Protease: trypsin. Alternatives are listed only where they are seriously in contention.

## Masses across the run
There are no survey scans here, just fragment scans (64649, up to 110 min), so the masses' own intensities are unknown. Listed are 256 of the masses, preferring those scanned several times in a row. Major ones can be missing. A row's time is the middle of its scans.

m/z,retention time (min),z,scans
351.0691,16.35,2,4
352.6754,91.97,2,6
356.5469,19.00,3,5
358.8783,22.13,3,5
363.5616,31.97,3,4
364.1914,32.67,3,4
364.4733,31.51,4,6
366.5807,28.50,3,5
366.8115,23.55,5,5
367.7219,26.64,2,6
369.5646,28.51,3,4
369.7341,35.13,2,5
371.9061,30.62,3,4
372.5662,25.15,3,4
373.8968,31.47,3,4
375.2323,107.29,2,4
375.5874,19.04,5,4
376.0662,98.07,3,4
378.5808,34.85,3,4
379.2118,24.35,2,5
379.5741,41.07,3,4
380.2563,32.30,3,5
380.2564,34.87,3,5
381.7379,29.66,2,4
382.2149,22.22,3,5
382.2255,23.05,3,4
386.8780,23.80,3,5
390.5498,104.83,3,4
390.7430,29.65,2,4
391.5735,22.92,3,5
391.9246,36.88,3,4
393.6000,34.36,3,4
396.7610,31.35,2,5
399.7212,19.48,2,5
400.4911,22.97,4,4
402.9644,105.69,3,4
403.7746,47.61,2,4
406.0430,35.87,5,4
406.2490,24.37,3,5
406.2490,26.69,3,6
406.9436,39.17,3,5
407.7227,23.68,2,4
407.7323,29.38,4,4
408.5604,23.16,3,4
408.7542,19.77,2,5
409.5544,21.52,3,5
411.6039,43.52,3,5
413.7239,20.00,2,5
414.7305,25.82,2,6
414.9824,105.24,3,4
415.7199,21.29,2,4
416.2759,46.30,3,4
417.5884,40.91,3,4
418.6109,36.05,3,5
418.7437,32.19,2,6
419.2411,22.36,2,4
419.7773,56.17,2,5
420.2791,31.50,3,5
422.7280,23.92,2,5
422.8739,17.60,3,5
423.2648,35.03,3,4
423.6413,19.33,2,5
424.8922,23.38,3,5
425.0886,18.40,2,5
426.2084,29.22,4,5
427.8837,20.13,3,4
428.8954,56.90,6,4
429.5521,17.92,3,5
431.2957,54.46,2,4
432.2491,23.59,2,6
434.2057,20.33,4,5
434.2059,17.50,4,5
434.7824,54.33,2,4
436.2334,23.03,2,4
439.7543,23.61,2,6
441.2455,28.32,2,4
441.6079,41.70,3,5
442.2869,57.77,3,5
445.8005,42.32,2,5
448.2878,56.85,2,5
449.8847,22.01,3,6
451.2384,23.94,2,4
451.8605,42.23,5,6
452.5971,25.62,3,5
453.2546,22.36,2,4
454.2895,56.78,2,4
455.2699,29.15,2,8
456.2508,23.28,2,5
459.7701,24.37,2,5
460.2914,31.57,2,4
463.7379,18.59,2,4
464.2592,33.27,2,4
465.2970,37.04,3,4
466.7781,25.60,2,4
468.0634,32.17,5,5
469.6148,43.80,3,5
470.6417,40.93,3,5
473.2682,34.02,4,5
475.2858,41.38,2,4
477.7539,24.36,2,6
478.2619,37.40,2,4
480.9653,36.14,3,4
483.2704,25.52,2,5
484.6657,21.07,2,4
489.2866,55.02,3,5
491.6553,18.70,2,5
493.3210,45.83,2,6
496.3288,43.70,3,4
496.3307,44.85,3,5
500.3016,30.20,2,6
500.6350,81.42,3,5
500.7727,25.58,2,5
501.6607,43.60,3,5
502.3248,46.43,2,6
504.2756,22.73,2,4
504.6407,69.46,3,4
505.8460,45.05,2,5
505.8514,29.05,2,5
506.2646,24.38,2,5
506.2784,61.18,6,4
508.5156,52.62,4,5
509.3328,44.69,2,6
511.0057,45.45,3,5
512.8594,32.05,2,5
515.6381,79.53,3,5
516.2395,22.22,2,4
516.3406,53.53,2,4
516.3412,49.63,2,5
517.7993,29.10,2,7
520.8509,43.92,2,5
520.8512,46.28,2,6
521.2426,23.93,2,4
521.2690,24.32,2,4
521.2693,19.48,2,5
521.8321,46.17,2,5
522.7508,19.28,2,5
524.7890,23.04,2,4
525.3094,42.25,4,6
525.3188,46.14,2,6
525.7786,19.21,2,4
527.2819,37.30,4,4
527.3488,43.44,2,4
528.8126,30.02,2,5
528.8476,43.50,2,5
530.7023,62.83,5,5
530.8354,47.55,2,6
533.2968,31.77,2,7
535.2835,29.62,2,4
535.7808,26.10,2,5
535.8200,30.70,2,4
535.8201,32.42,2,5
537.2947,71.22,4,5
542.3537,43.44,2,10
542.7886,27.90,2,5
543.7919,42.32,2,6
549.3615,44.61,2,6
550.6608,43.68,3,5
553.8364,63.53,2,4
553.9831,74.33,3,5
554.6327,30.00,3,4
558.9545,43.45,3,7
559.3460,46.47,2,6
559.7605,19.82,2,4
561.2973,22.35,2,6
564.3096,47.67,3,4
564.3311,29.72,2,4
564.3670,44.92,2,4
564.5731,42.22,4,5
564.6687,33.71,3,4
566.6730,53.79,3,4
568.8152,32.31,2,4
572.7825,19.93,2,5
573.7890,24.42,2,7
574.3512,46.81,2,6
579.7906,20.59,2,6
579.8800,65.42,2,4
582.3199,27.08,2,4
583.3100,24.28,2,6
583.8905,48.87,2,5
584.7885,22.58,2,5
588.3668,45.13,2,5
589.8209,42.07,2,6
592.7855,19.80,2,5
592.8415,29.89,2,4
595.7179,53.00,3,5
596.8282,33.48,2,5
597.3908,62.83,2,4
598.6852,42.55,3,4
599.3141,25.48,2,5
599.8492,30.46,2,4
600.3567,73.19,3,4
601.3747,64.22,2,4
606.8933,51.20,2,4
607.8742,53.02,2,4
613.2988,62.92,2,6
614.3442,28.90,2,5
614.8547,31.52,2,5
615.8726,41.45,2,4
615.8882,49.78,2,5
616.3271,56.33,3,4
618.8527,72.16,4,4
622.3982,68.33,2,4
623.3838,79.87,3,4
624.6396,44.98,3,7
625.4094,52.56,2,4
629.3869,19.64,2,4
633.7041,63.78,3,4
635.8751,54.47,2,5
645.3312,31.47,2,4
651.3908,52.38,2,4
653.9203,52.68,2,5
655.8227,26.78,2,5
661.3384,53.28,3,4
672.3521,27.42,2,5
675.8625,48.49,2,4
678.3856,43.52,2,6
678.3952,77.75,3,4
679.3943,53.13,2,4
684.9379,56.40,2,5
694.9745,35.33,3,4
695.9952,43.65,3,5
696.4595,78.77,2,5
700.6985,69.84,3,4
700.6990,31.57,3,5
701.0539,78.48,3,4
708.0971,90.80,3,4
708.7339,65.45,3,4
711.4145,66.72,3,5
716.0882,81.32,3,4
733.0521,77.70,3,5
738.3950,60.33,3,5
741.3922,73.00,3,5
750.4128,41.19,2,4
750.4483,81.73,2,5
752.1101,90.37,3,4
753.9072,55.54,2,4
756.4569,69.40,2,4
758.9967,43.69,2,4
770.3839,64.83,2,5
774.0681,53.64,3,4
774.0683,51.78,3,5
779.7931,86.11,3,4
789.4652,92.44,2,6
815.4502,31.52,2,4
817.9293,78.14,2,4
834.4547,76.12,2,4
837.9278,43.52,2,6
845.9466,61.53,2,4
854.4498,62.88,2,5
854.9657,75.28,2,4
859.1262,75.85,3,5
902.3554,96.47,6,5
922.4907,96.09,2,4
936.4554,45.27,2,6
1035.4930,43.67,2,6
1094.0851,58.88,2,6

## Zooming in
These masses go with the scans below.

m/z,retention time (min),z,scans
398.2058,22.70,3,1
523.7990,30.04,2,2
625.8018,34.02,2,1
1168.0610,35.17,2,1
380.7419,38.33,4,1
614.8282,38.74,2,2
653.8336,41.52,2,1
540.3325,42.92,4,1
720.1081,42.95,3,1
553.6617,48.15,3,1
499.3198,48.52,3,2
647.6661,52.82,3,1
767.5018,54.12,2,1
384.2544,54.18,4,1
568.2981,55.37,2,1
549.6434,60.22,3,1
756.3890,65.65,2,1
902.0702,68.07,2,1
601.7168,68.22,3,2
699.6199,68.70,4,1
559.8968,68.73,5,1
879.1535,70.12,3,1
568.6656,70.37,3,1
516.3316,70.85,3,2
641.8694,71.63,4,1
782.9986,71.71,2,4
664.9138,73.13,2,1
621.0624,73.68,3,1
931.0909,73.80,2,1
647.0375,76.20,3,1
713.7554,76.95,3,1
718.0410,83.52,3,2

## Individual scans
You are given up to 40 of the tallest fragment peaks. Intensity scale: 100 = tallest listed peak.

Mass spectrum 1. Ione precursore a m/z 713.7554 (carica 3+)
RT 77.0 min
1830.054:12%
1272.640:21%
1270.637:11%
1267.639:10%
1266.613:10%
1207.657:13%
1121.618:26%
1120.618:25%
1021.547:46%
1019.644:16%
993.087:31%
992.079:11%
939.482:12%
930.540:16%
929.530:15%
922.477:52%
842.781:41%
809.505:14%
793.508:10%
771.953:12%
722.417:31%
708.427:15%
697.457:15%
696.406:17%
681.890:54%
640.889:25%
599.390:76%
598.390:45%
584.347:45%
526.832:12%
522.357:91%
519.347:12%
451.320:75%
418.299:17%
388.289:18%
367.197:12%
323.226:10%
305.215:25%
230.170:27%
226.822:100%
Top candidate: [TMTpro]-LTSSDGGVVPLSSIAK[TMTpro] - secure, 99%
Fragment assignments: y1 at 451.320, y2 at 522.357, y5 at 809.505, y7 at 1019.644, b1 at 418.299, b2 at 519.347, b7 at 922.477, b8 at 1021.547, b9 at 1120.618, tag ion at 305.215, b9 isotope at 1121.618

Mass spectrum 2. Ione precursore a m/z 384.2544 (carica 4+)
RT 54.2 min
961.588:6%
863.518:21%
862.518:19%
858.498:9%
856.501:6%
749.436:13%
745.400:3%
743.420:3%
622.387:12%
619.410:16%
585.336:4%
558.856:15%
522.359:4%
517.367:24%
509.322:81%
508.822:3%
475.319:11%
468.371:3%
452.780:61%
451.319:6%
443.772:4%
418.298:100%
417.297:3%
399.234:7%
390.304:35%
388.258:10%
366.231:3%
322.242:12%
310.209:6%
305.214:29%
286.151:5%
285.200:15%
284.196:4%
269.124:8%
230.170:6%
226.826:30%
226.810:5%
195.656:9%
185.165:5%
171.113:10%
Top candidate: [TMTpro]-IVIERPAK[TMTpro] - secure, 99%
Fragment assignments: y1 at 451.319, y2 at 522.359, y3 at 619.410, y3++ at 310.209, y4++ at 388.258, y5++ at 452.780, y6++ at 509.322, y7++ at 558.856, b1 at 418.298, b2 at 517.367, y5-H2O++ at 443.772, a1 at 390.304, internal-ER at 286.151, internal-IER at 399.234, tag ion at 305.214

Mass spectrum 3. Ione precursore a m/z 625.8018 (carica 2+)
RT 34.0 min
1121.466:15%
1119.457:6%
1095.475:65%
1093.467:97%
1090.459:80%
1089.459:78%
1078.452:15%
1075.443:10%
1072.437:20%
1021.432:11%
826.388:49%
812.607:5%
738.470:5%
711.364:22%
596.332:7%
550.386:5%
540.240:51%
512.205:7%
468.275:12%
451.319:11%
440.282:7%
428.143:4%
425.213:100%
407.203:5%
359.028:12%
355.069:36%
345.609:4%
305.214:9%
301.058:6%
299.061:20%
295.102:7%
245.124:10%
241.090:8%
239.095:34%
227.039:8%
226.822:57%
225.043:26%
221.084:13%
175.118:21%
Top candidate: [TMTpro]-YQDDYSR - secure, 98%
Fragment assignments: y1 at 175.118, y3 at 425.213, y4 at 540.240, b1 at 468.275, b2 at 596.332, b3 at 711.364, b4 at 826.388, y2-NH3 at 245.124, y3-H2O at 407.203, a1 at 440.282, tag ion at 305.214

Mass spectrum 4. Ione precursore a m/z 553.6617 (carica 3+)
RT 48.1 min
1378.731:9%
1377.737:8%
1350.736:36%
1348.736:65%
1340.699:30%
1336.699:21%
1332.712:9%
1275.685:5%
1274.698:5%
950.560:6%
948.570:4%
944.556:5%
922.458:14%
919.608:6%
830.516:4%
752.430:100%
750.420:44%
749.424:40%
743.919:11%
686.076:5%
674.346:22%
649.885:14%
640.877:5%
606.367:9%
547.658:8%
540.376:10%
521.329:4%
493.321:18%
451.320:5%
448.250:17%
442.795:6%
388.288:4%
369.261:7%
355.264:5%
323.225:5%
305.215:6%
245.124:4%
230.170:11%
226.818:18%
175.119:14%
Top candidate: [TMTpro]-K[TMTpro]FTPESVSR - secure, 99%
Fragment assignments: y1 at 175.119, y4 at 448.250, y6 at 674.346, y8 at 922.458, b1++ at 369.261, b2++ at 442.795, b3++ at 493.321, b5++ at 606.367, b6++ at 649.885, y2-NH3 at 245.124, b6-H2O++ at 640.877, precursor-H2O+++ at 547.658, tag ion at 305.215

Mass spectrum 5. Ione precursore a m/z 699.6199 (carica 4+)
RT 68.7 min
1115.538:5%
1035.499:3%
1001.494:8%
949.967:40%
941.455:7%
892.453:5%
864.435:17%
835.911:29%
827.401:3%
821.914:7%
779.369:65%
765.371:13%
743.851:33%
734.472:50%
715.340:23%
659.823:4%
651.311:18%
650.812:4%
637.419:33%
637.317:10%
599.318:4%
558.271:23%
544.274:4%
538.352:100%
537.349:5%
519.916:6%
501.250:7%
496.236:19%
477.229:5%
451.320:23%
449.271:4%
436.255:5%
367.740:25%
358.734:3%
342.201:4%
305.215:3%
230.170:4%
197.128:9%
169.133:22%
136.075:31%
Top candidate: [TMTpro]-MYQHHNWQGALLDYPVSK[TMTpro] - secure, 99%
Fragment assignments: y1 at 451.320, y2 at 538.352, y3 at 637.419, y4 at 734.472, y4++ at 367.740, y5++ at 449.271, b1 at 436.255, b2 at 599.318, b4 at 864.435, b5 at 1001.494, b5++ at 501.250, b6 at 1115.538, b6++ at 558.271, b7++ at 651.311, b8++ at 715.340, b8+++ at 477.229, b9++ at 743.851, b9+++ at 496.236, b10++ at 779.369, b10+++ at 519.916, b11++ at 835.911, b12++ at 892.453, b13++ at 949.967, y4-H2O++ at 358.734, b11-NH3++ at 827.401, b13-NH3++ at 941.455, internal-PV-CO at 169.133, internal-PV at 197.128, internal-LLD at 342.201, immonium Y at 136.075, tag ion at 305.215

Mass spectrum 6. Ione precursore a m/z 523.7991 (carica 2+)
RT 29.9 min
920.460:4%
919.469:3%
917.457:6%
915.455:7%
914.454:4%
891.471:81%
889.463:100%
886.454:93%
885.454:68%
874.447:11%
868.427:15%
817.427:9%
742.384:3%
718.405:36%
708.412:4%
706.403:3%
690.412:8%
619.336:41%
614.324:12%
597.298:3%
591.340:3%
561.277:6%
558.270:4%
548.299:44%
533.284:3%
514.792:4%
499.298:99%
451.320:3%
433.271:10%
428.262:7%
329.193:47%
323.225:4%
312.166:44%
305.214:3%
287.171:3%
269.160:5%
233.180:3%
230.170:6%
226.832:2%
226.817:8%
Top candidate: [TMTpro]-QDAVPGR - probable, 95%
Fragment assignments: y3 at 329.193, y4 at 428.262, y5 at 499.298, y6 at 614.324, b1 at 433.271, b2 at 548.299, b3 at 619.336, b4 at 718.405, y3-NH3 at 312.166, y6-NH3 at 597.298, a3 at 591.340, a4 at 690.412, precursor-H2O++ at 514.792, tag ion at 305.214

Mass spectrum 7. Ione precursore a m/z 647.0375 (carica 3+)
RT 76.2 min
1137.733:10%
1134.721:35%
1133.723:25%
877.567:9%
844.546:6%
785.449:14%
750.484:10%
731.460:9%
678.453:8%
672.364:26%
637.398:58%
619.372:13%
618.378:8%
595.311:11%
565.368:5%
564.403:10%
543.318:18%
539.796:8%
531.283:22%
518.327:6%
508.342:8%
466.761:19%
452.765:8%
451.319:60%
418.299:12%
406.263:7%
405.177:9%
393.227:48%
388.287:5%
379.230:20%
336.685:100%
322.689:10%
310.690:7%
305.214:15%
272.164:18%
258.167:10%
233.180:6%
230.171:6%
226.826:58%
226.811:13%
Top candidate: [TMTpro]-THEIFEQIWK[TMTpro] - secure, 99%
Fragment assignments: y1 at 451.319, y2 at 637.398, y3 at 750.484, b1 at 406.263, b2 at 543.318, b2++ at 272.164, b3 at 672.364, b3++ at 336.685, b4 at 785.449, b4++ at 393.227, b5++ at 466.761, b6++ at 531.283, b7++ at 595.311, y2-NH3++ at 310.690, internal-FEQ at 405.177, tag ion at 305.214

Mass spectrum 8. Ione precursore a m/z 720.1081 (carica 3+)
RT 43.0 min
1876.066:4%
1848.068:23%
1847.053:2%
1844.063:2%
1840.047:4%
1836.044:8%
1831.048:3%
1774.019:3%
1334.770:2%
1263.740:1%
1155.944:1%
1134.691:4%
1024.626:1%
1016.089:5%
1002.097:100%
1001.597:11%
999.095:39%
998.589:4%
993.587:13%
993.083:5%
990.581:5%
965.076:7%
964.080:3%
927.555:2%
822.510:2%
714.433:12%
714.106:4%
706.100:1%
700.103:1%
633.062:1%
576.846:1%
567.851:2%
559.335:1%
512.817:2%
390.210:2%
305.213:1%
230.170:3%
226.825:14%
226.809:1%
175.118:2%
Top candidate: [TMTpro]-SK[TMTpro]AEQALK[TMTpro]QSR - probable, 90%
Fragment assignments: y1 at 175.118, y3 at 390.210, y4 at 822.510, y7 at 1134.691, y7++ at 567.851, y8 at 1263.740, y9 at 1334.770, b4 at 1024.626, b4++ at 512.817, b5++ at 576.846, y7-NH3++ at 559.335, precursor-H2O+++ at 714.106, precursor-NH3+++ at 714.433, tag ion at 305.213

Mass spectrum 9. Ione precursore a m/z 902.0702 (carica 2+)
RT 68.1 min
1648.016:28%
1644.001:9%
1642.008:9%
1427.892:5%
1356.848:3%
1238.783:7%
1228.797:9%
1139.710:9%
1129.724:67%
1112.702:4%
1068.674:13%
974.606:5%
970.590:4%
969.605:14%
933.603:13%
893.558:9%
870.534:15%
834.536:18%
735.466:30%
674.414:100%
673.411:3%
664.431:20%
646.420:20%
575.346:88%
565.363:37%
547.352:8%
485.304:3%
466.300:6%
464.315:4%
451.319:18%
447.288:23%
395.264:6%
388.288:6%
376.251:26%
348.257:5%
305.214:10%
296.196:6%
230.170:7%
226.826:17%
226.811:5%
Top candidate: [TMTpro]-AAQVPVVVAVNK[TMTpro] - secure, 99%
Fragment assignments: y1 at 451.319, y2 at 565.363, y3 at 664.431, y4 at 735.466, y5 at 834.536, y6 at 933.603, y8 at 1129.724, y9 at 1228.797, y10 at 1356.848, y11 at 1427.892, b1 at 376.251, b2 at 447.288, b3 at 575.346, b4 at 674.414, b6 at 870.534, b7 at 969.605, b8 at 1068.674, b9 at 1139.710, b10 at 1238.783, y3-H2O at 646.420, y8-NH3 at 1112.702, a1 at 348.257, a3 at 547.352, precursor-NH3++ at 893.558, internal-VPV at 296.196, internal-VPVV at 395.264, internal-PVVVA at 466.300, tag ion at 305.214

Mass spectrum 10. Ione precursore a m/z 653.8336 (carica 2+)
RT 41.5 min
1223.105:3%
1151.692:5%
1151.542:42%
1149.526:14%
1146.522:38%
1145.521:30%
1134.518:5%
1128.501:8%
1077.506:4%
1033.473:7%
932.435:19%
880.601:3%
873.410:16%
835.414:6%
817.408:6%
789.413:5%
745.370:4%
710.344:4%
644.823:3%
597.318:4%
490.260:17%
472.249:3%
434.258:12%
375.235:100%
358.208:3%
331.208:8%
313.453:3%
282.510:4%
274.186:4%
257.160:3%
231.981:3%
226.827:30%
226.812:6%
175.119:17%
Top candidate: [TMTpro]-EYGYN[Deamidated]TVR - secure, 99%
Fragment assignments: y1 at 175.119, y2 at 274.186, y3 at 375.235, y4 at 490.260, y6 at 710.344, y7 at 873.410, b1 at 434.258, b2 at 597.318, b4 at 817.408, b5 at 932.435, b6 at 1033.473, y2-NH3 at 257.160, y3-NH3 at 358.208, y4-H2O at 472.249, a4 at 789.413, precursor-H2O++ at 644.823

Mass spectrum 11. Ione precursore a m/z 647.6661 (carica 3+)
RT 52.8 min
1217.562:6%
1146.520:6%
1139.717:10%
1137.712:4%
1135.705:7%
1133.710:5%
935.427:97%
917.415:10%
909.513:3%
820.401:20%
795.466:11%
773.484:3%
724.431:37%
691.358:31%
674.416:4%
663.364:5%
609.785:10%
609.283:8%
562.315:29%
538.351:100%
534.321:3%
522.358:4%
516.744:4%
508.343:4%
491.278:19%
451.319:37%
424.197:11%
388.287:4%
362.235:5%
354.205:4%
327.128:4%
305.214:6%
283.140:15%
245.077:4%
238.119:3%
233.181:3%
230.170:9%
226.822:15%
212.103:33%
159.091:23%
Top candidate: [TMTpro]-GEAEEDPNAWSK[TMTpro] - secure, 99%
Fragment assignments: y1 at 451.319, y2 at 538.351, y3 at 724.431, y4 at 795.466, y5 at 909.513, b1 at 362.235, b2 at 491.278, b3 at 562.315, b4 at 691.358, b5 at 820.401, b6 at 935.427, b8 at 1146.520, b9 at 1217.562, y3-NH3++ at 354.205, b6-H2O at 917.415, a3 at 534.321, a4 at 663.364, internal-PN at 212.103, internal-ED at 245.077, internal-PNA at 283.140, internal-DPN at 327.128, immonium W at 159.091, tag ion at 305.214

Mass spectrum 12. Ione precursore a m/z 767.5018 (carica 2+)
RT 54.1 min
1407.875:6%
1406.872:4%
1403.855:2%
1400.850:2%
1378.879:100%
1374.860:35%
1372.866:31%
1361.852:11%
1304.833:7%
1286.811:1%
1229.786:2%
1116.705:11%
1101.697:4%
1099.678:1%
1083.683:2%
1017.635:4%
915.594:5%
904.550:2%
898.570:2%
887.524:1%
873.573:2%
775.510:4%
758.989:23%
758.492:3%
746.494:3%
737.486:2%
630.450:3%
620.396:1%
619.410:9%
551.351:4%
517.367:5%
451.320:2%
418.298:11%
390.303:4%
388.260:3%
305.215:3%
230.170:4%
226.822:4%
The same neutral mass as scan 2, at another charge and at about the same time. Shared peaks include that scan's b1, b2, y1, y3 and y4++.
Top candidate: [TMTpro]-IVIERPAK[TMTpro] - secure, 99%
Fragment assignments: y1 at 451.320, y3 at 619.410, y4 at 775.510, y4++ at 388.260, y5 at 904.550, y6 at 1017.635, y7 at 1116.705, b1 at 418.298, b2 at 517.367, b3 at 630.450, b5 at 915.594, b7 at 1083.683, y5-NH3 at 887.524, y7-NH3 at 1099.678, b5-NH3 at 898.570, a1 at 390.303, precursor-H2O++ at 758.492, precursor-NH3++ at 758.989, tag ion at 305.215

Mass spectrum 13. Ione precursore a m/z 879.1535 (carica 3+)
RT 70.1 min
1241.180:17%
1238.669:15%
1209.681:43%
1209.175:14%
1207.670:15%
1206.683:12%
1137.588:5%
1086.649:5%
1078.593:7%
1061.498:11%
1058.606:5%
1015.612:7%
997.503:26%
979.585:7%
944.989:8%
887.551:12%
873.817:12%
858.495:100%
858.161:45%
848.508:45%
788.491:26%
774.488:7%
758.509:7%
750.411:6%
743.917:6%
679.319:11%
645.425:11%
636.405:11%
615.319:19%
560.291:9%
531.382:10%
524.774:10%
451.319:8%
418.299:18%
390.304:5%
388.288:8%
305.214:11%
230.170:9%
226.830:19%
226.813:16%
Top candidate: [TMTpro]-SLMNSQTALQTVGHNIANK[TMTpro] - uncertain, 60%
Fragment assignments: y1 at 451.319, y3 at 636.405, b4 at 750.411, b8 at 1137.588, tag ion at 305.214

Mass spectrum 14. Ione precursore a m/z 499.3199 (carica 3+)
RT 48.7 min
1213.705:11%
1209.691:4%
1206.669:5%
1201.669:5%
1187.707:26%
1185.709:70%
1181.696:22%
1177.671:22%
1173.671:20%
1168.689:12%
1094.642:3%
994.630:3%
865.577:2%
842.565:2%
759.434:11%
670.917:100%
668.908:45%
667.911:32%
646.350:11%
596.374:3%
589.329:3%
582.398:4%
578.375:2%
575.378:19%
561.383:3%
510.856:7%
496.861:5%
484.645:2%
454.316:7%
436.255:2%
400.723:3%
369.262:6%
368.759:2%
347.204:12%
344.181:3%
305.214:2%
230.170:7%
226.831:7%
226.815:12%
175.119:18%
Top candidate: [TMTpro]-K[TMTpro]IGLETAR - secure, 99%
Fragment assignments: y1 at 175.119, y3 at 347.204, y5 at 589.329, y6 at 646.350, y7 at 759.434, b1++ at 369.262, b3++ at 454.316, b4++ at 510.856, b5++ at 575.378, tag ion at 305.214

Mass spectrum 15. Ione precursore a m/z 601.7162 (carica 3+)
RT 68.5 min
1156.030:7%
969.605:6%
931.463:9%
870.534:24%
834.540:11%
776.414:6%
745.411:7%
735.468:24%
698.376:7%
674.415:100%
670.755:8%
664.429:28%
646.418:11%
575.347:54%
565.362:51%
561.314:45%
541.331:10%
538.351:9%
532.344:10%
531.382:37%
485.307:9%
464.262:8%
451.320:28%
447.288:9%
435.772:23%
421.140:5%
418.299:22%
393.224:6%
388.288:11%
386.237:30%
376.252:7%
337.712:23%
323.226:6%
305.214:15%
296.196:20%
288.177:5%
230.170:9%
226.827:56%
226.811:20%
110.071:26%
Same neutral mass as scan 9, at another charge and at about the same time. The peaks in common include that scan's b4, b6, b7, y1, y2, y3, y4 and y5.
Top candidate: [TMTpro]-AAQVPVVVAVNK[TMTpro] - secure, 99%
Fragment assignments: y1 at 451.320, y2 at 565.362, y3 at 664.429, y4 at 735.468, y5 at 834.540, b1 at 376.252, b2 at 447.288, b3 at 575.347, b4 at 674.415, b6 at 870.534, b7 at 969.605, y3-H2O at 646.418, internal-VPV at 296.196, tag ion at 305.214

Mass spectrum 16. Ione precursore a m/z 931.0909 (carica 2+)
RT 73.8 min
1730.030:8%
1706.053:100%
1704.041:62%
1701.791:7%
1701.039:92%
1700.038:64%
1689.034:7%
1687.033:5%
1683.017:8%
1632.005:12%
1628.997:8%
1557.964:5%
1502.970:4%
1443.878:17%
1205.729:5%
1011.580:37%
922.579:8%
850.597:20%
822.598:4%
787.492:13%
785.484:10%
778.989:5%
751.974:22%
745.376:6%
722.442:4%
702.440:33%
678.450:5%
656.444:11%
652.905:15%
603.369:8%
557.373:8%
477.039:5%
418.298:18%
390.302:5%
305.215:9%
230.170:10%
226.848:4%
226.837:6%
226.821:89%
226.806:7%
Top candidate: [TMTpro]-LK[TMTpro]PEEVVVALR - secure, 99%
Fragment assignments: y5 at 557.373, y6 at 656.444, y7 at 785.484, y9 at 1011.580, y10 at 1443.878, y10++ at 722.442, b1 at 418.298, b2 at 850.597, b5 at 1205.729, b5++ at 603.369, b6++ at 652.905, b7++ at 702.440, b8++ at 751.974, b9++ at 787.492, b9-NH3++ at 778.989, a1 at 390.302, a2 at 822.598, precursor-NH3++ at 922.579, tag ion at 305.215

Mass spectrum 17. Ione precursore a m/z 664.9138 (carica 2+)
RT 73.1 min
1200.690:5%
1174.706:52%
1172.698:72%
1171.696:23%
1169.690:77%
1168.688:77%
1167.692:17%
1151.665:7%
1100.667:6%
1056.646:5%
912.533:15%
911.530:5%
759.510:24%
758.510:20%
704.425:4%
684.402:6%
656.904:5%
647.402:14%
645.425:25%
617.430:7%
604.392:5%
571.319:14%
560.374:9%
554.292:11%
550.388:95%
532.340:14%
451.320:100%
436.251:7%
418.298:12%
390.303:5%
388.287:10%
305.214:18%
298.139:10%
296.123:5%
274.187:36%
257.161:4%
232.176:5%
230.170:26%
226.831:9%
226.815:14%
Top candidate: [TMTpro]-LNIIPAEVR - probable, 95%
Fragment assignments: y2 at 274.187, y5 at 571.319, y6 at 684.402, y8 at 911.530, b1 at 418.298, b2 at 532.340, b3 at 645.425, b4 at 758.510, y2-NH3 at 257.161, y5-NH3 at 554.292, a1 at 390.303, a3 at 617.430, tag ion at 305.214

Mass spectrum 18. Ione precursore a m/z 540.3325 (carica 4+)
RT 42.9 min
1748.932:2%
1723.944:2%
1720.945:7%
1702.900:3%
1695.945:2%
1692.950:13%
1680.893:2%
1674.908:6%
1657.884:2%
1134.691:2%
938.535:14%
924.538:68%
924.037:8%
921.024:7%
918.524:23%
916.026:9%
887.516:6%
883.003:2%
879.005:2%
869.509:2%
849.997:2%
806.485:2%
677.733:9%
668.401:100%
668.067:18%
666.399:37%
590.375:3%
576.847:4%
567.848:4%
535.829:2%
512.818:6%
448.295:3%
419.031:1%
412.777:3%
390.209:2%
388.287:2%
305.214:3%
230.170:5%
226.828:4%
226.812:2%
Same neutral mass as scan 8, in a different charge state and at about the same time. Recurring here: that scan's b4++, b5++, y3, y7 and y7++.
Top candidate: [TMTpro]-SK[TMTpro]AEQALK[TMTpro]QSR - probable, 90%
Fragment assignments: y3 at 390.209, y7 at 1134.691, y7++ at 567.848, b2++ at 412.777, b3++ at 448.295, b4++ at 512.818, b5++ at 576.847, b8+++ at 590.375, precursor-H2O++++ at 535.829, tag ion at 305.214

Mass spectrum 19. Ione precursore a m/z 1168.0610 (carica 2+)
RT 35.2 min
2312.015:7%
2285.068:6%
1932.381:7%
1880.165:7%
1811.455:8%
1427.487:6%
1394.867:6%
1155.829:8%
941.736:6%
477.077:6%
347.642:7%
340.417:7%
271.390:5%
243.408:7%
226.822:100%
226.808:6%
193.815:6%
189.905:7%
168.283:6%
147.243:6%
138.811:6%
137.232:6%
Top candidate: no reliable match

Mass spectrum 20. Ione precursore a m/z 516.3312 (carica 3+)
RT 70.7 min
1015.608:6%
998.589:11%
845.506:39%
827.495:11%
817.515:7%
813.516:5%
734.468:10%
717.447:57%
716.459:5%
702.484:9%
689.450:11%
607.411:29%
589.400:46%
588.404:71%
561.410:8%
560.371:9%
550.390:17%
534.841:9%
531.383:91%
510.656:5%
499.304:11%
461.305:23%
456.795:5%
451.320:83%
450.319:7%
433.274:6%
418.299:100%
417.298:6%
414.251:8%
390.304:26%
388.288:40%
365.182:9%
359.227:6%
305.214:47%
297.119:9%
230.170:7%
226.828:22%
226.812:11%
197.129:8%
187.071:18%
Top candidate: no reliable match

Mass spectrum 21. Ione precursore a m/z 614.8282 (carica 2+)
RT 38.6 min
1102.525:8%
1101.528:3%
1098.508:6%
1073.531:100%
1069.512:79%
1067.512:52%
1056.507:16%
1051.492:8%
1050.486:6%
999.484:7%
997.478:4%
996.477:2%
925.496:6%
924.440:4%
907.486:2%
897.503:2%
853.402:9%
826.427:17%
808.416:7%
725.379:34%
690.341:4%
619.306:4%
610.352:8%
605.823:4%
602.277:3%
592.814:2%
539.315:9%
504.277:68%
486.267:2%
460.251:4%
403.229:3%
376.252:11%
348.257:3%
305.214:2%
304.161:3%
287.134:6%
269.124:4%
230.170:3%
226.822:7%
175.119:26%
Top candidate: [TMTpro]-AYADTVER - secure, 99%
Fragment assignments: y1 at 175.119, y2 at 304.161, y3 at 403.229, y4 at 504.277, y5 at 619.306, y6 at 690.341, y7 at 853.402, b1 at 376.252, b2 at 539.315, b3 at 610.352, b4 at 725.379, b5 at 826.427, b6 at 925.496, y2-NH3 at 287.134, y4-H2O at 486.267, y5-NH3 at 602.277, b5-H2O at 808.416, b6-H2O at 907.486, a1 at 348.257, a6 at 897.503, precursor-H2O++ at 605.823, tag ion at 305.214

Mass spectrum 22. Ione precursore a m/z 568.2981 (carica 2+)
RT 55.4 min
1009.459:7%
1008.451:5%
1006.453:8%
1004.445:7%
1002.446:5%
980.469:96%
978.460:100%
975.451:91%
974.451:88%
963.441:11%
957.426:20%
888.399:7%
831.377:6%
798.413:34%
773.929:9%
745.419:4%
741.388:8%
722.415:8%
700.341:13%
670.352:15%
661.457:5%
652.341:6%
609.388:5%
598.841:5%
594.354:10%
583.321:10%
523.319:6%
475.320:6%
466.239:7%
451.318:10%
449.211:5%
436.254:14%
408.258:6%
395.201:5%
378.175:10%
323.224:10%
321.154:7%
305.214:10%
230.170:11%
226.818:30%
Top candidate: [TMTpro]-MFSAGYR - secure, 98%
Fragment assignments: y3 at 395.201, y4 at 466.239, y6 at 700.341, b1 at 436.254, b2 at 583.321, b3 at 670.352, b4 at 741.388, b5 at 798.413, y2-NH3 at 321.154, y3-NH3 at 378.175, y4-NH3 at 449.211, b3-H2O at 652.341, a1 at 408.258, tag ion at 305.214

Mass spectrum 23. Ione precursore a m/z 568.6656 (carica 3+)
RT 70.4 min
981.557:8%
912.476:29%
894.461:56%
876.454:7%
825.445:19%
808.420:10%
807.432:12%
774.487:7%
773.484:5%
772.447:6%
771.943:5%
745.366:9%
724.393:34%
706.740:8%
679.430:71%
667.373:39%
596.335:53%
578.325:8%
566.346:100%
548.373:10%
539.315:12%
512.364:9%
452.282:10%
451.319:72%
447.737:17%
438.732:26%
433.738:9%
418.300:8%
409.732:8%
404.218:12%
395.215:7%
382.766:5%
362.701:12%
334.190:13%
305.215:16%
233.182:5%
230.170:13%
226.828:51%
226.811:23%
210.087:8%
Top candidate: [TMTpro]-FSGAGTSILDK[TMTpro] - secure, 99%
Fragment assignments: y1 at 451.319, y2 at 566.346, y3 at 679.430, b1 at 452.282, b2 at 539.315, b3 at 596.335, b4 at 667.373, b5 at 724.393, b6 at 825.445, b7 at 912.476, b3-H2O at 578.325, b6-H2O at 807.432, b7-H2O at 894.461, tag ion at 305.215

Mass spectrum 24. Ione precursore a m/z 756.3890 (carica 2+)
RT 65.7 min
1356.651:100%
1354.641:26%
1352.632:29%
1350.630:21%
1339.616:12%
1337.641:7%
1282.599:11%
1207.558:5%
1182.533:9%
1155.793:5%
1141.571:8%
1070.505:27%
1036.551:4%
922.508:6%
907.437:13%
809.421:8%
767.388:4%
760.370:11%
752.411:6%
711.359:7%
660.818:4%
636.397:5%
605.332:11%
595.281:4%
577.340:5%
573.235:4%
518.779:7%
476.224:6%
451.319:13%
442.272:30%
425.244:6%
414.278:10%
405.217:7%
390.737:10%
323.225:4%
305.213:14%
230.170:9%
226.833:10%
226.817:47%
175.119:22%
Top candidate: [TMTpro]-HYFGINWDR - secure, 99%
Fragment assignments: y1 at 175.119, y3 at 476.224, y6 at 760.370, y7 at 907.437, y8 at 1070.505, b1 at 442.272, b2 at 605.332, b3 at 752.411, b4 at 809.421, b4++ at 405.217, b5 at 922.508, b6 at 1036.551, b6++ at 518.779, b8 at 1337.641, y4-NH3 at 573.235, b8-NH3++ at 660.818, a1 at 414.278, a2 at 577.340, tag ion at 305.213

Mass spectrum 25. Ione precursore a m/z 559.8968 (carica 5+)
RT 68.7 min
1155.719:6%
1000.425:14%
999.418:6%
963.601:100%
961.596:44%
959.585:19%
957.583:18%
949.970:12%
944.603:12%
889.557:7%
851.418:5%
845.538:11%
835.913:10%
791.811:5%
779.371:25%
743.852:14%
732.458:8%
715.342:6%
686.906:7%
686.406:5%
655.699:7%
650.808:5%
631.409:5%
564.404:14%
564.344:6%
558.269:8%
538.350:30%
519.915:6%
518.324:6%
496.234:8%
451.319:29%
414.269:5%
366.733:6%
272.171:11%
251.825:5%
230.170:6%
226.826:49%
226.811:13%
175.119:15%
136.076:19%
Same neutral mass as scan 5, at another charge and at about the same time. Shared peaks include that scan's b9++, b9+++, b10++, b10+++, b11++, b13++, y1 and y2.
Top candidate: [TMTpro]-MYQHHNWQGALLDYPVSK[TMTpro] - probable, 90%
Fragment assignments: y1 at 451.319, y2 at 538.350, b6++ at 558.269, b8++ at 715.342, b9++ at 743.852, b9+++ at 496.234, b10++ at 779.371, b10+++ at 519.915, b11++ at 835.913, b13++ at 949.970, immonium Y at 136.076

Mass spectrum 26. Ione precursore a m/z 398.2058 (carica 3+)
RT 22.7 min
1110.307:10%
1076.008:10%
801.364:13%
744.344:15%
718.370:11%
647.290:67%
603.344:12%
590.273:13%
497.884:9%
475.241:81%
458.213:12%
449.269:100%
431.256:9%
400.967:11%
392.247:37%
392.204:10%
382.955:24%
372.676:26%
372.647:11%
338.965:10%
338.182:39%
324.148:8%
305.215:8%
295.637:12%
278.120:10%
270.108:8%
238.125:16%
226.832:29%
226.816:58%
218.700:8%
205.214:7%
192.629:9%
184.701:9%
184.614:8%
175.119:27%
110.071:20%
Top candidate: [TMTpro]-SGPGDHYR - secure, 99%
Fragment assignments: y1 at 175.119, y2 at 338.182, y3 at 475.241, y3++ at 238.125, y4 at 590.273, y4++ at 295.637, y5 at 647.290, y5++ at 324.148, y6 at 744.344, y6++ at 372.676, y7 at 801.364, b1 at 392.247, b2 at 449.269, b4 at 603.344, b5 at 718.370, y3-NH3 at 458.213, b2-H2O at 431.256, precursor-H2O+++ at 392.204, internal-PGD at 270.108, immonium H at 110.071, tag ion at 305.215

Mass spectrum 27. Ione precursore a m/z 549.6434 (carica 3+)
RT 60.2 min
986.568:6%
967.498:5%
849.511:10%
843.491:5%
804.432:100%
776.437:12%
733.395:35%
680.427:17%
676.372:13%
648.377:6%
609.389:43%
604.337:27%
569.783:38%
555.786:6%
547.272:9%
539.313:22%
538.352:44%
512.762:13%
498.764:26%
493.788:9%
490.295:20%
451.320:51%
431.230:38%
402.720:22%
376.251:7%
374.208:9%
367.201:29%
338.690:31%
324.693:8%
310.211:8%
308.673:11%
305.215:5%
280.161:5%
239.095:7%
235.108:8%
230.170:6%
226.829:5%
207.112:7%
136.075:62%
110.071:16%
Top candidate: [TMTpro]-ANWGAYAASK[TMTpro] - secure, 99%
Fragment assignments: y1 at 451.320, y2 at 538.352, y3 at 609.389, y4 at 680.427, y5 at 843.491, b1 at 376.251, b2 at 490.295, b3 at 676.372, b4 at 733.395, b5 at 804.432, b6 at 967.498, a3 at 648.377, a5 at 776.437, internal-AY-CO at 207.112, internal-AY at 235.108, immonium Y at 136.075, tag ion at 305.215

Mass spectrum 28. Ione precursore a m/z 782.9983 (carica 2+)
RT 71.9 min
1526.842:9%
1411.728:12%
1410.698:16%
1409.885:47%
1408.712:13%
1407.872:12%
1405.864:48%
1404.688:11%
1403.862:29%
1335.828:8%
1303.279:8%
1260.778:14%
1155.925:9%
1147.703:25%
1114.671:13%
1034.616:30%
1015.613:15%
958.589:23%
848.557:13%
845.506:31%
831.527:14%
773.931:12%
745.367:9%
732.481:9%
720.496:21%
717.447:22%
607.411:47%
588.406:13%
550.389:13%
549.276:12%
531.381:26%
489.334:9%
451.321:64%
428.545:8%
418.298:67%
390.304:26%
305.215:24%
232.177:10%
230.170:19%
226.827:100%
Top candidate: [TMTpro]-IIGEQLGVK[TMTpro] - secure, 99%
Fragment assignments: y1 at 451.321, y2 at 550.389, y3 at 607.411, y4 at 720.496, y5 at 848.557, y7 at 1034.616, y8 at 1147.703, b1 at 418.298, b2 at 531.381, b3 at 588.406, b4 at 717.447, b5 at 845.506, b6 at 958.589, b7 at 1015.613, b8 at 1114.671, y5-NH3 at 831.527, a1 at 390.304, tag ion at 305.215

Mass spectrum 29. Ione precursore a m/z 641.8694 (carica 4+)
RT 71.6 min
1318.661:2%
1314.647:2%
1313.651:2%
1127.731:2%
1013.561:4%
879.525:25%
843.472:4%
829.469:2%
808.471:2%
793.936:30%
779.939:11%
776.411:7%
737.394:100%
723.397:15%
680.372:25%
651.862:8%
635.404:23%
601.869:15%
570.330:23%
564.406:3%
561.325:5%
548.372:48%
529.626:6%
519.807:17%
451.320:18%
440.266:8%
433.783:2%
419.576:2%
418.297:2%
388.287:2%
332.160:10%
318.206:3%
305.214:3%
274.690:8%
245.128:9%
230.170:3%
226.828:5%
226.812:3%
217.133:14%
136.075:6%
Top candidate: [TMTpro]-EK[TMTpro]GDTYGNLVPFSPK[TMTpro] - secure, 99%
Fragment assignments: y1 at 451.320, y2 at 548.372, y2++ at 274.690, y3 at 635.404, y3++ at 318.206, y5 at 879.525, y5++ at 440.266, b2++ at 433.783, b4++ at 519.807, b5++ at 570.330, b6++ at 651.862, b7++ at 680.372, b8++ at 737.394, b9++ at 793.936, b10++ at 843.472, b5-H2O++ at 561.325, internal-PF-CO at 217.133, internal-PF at 245.128, internal-PFS at 332.160, immonium Y at 136.075, tag ion at 305.214

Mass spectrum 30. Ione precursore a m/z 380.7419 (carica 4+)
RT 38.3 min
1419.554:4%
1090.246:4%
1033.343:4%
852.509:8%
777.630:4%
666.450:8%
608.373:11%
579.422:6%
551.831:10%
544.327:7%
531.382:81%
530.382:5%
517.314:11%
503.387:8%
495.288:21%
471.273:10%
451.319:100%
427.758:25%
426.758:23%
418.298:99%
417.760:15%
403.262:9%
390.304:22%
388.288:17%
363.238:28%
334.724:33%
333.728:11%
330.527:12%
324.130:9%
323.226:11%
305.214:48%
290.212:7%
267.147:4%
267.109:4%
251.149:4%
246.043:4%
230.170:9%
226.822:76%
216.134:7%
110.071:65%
Top candidate: [TMTpro]-IHLSNISK[TMTpro] - outside chance, 20%; or [TMTpro]-ILHSNISK[TMTpro] - outside chance, 5%
Fragment assignments for the leading candidate: y1 at 451.319, y5 at 852.509, y5++ at 426.758, y7++ at 551.831, b1 at 418.298, b3++ at 334.724, a1 at 390.304, internal-HL at 251.149, immonium H at 110.071, tag ion at 305.214

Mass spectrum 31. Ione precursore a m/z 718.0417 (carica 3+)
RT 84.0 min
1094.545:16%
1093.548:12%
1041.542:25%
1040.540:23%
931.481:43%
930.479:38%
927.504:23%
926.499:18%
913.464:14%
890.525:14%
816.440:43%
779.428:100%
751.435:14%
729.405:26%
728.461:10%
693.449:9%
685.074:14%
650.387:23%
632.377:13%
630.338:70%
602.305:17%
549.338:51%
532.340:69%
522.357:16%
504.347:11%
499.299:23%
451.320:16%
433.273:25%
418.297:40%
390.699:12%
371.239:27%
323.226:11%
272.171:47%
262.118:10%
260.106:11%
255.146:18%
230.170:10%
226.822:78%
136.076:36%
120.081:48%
Top candidate: [TMTpro]-M[Oxidation]QEALMSLM[Oxidation]QMAK[TMTpro] - outside chance, 25%; or [TMTpro]-M[Oxidation]QEALMSLMQM[Oxidation]AK[TMTpro] - outside chance, 20%; or [TMTpro]-M[Oxidation]QEALM[Oxidation]SLMQMAK[TMTpro] - outside chance, 5%
Fragment assignments for the leading candidate: y1 at 451.320, y2 at 522.357, y8++ at 630.338, y2-H2O at 504.347, b7-H2O at 1093.548, b7-H2O isotope at 1094.545

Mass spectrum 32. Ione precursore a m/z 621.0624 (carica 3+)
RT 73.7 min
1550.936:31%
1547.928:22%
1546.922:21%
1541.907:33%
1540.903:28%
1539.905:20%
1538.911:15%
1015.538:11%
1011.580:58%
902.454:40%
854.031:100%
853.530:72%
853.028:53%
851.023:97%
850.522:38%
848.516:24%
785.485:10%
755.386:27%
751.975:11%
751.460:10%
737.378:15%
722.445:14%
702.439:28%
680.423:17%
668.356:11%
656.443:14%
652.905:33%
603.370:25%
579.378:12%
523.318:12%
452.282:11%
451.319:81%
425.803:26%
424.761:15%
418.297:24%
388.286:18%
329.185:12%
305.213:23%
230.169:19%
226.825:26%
Same neutral mass as scan 16, at another charge and at about the same time. The peaks in common include that scan's b5++, b6++, b7++, b8++, y6, y7, y9 and y10++.
Top candidate: [TMTpro]-LK[TMTpro]PEEVVVALR - secure, 99%
Fragment assignments: y6 at 656.443, y7 at 785.485, y9 at 1011.580, y10++ at 722.445, b1 at 418.297, b2++ at 425.803, b5++ at 603.370, b6++ at 652.905, b7++ at 702.439, b8++ at 751.975, tag ion at 305.213
Likely co-fragmented peptide: [TMTpro]-FSESFIPATQK[TMTpro], charge 3, m/z 621.69; its peaks: y1 at 451.319, y2 at 579.378, b3 at 668.356, y3 at 680.423, y4 at 751.460, b4 at 755.386, y5 at 848.516, b5 at 902.454, b6 at 1015.538

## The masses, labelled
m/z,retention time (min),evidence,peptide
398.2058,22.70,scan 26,[TMTpro]-SGPGDHYR
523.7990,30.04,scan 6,[TMTpro]-QDAVPGR
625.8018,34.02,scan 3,[TMTpro]-YQDDYSR
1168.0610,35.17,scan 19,unknown
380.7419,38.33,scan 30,[TMTpro]-IHLSNISK[TMTpro] (only a guess)
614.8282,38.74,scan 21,[TMTpro]-AYADTVER
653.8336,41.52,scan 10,[TMTpro]-EYGYN[Deamidated]TVR
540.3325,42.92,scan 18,[TMTpro]-SK[TMTpro]AEQALK[TMTpro]QSR
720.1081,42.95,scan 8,[TMTpro]-SK[TMTpro]AEQALK[TMTpro]QSR
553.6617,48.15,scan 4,[TMTpro]-K[TMTpro]FTPESVSR
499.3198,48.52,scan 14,[TMTpro]-K[TMTpro]IGLETAR
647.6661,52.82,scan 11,[TMTpro]-GEAEEDPNAWSK[TMTpro]
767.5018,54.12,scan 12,[TMTpro]-IVIERPAK[TMTpro]
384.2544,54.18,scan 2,[TMTpro]-IVIERPAK[TMTpro]
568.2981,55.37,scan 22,[TMTpro]-MFSAGYR
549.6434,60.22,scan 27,[TMTpro]-ANWGAYAASK[TMTpro]
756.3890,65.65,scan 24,[TMTpro]-HYFGINWDR
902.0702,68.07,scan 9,[TMTpro]-AAQVPVVVAVNK[TMTpro]
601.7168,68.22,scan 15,[TMTpro]-AAQVPVVVAVNK[TMTpro]
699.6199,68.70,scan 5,[TMTpro]-MYQHHNWQGALLDYPVSK[TMTpro]
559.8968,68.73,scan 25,[TMTpro]-MYQHHNWQGALLDYPVSK[TMTpro]
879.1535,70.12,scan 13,[TMTpro]-SLMNSQTALQTVGHNIANK[TMTpro] (uncertain)
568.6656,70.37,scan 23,[TMTpro]-FSGAGTSILDK[TMTpro]
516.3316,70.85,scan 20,unknown
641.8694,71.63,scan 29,[TMTpro]-EK[TMTpro]GDTYGNLVPFSPK[TMTpro]
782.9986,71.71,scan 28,[TMTpro]-IIGEQLGVK[TMTpro]
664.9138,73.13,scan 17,[TMTpro]-LNIIPAEVR
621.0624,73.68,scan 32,[TMTpro]-LK[TMTpro]PEEVVVALR
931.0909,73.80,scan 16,[TMTpro]-LK[TMTpro]PEEVVVALR
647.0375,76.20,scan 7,[TMTpro]-THEIFEQIWK[TMTpro]
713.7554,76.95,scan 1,[TMTpro]-LTSSDGGVVPLSSIAK[TMTpro]
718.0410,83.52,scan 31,[TMTpro]-M[Oxidation]QEALMSLM[Oxidation]QMAK[TMTpro] (only a guess)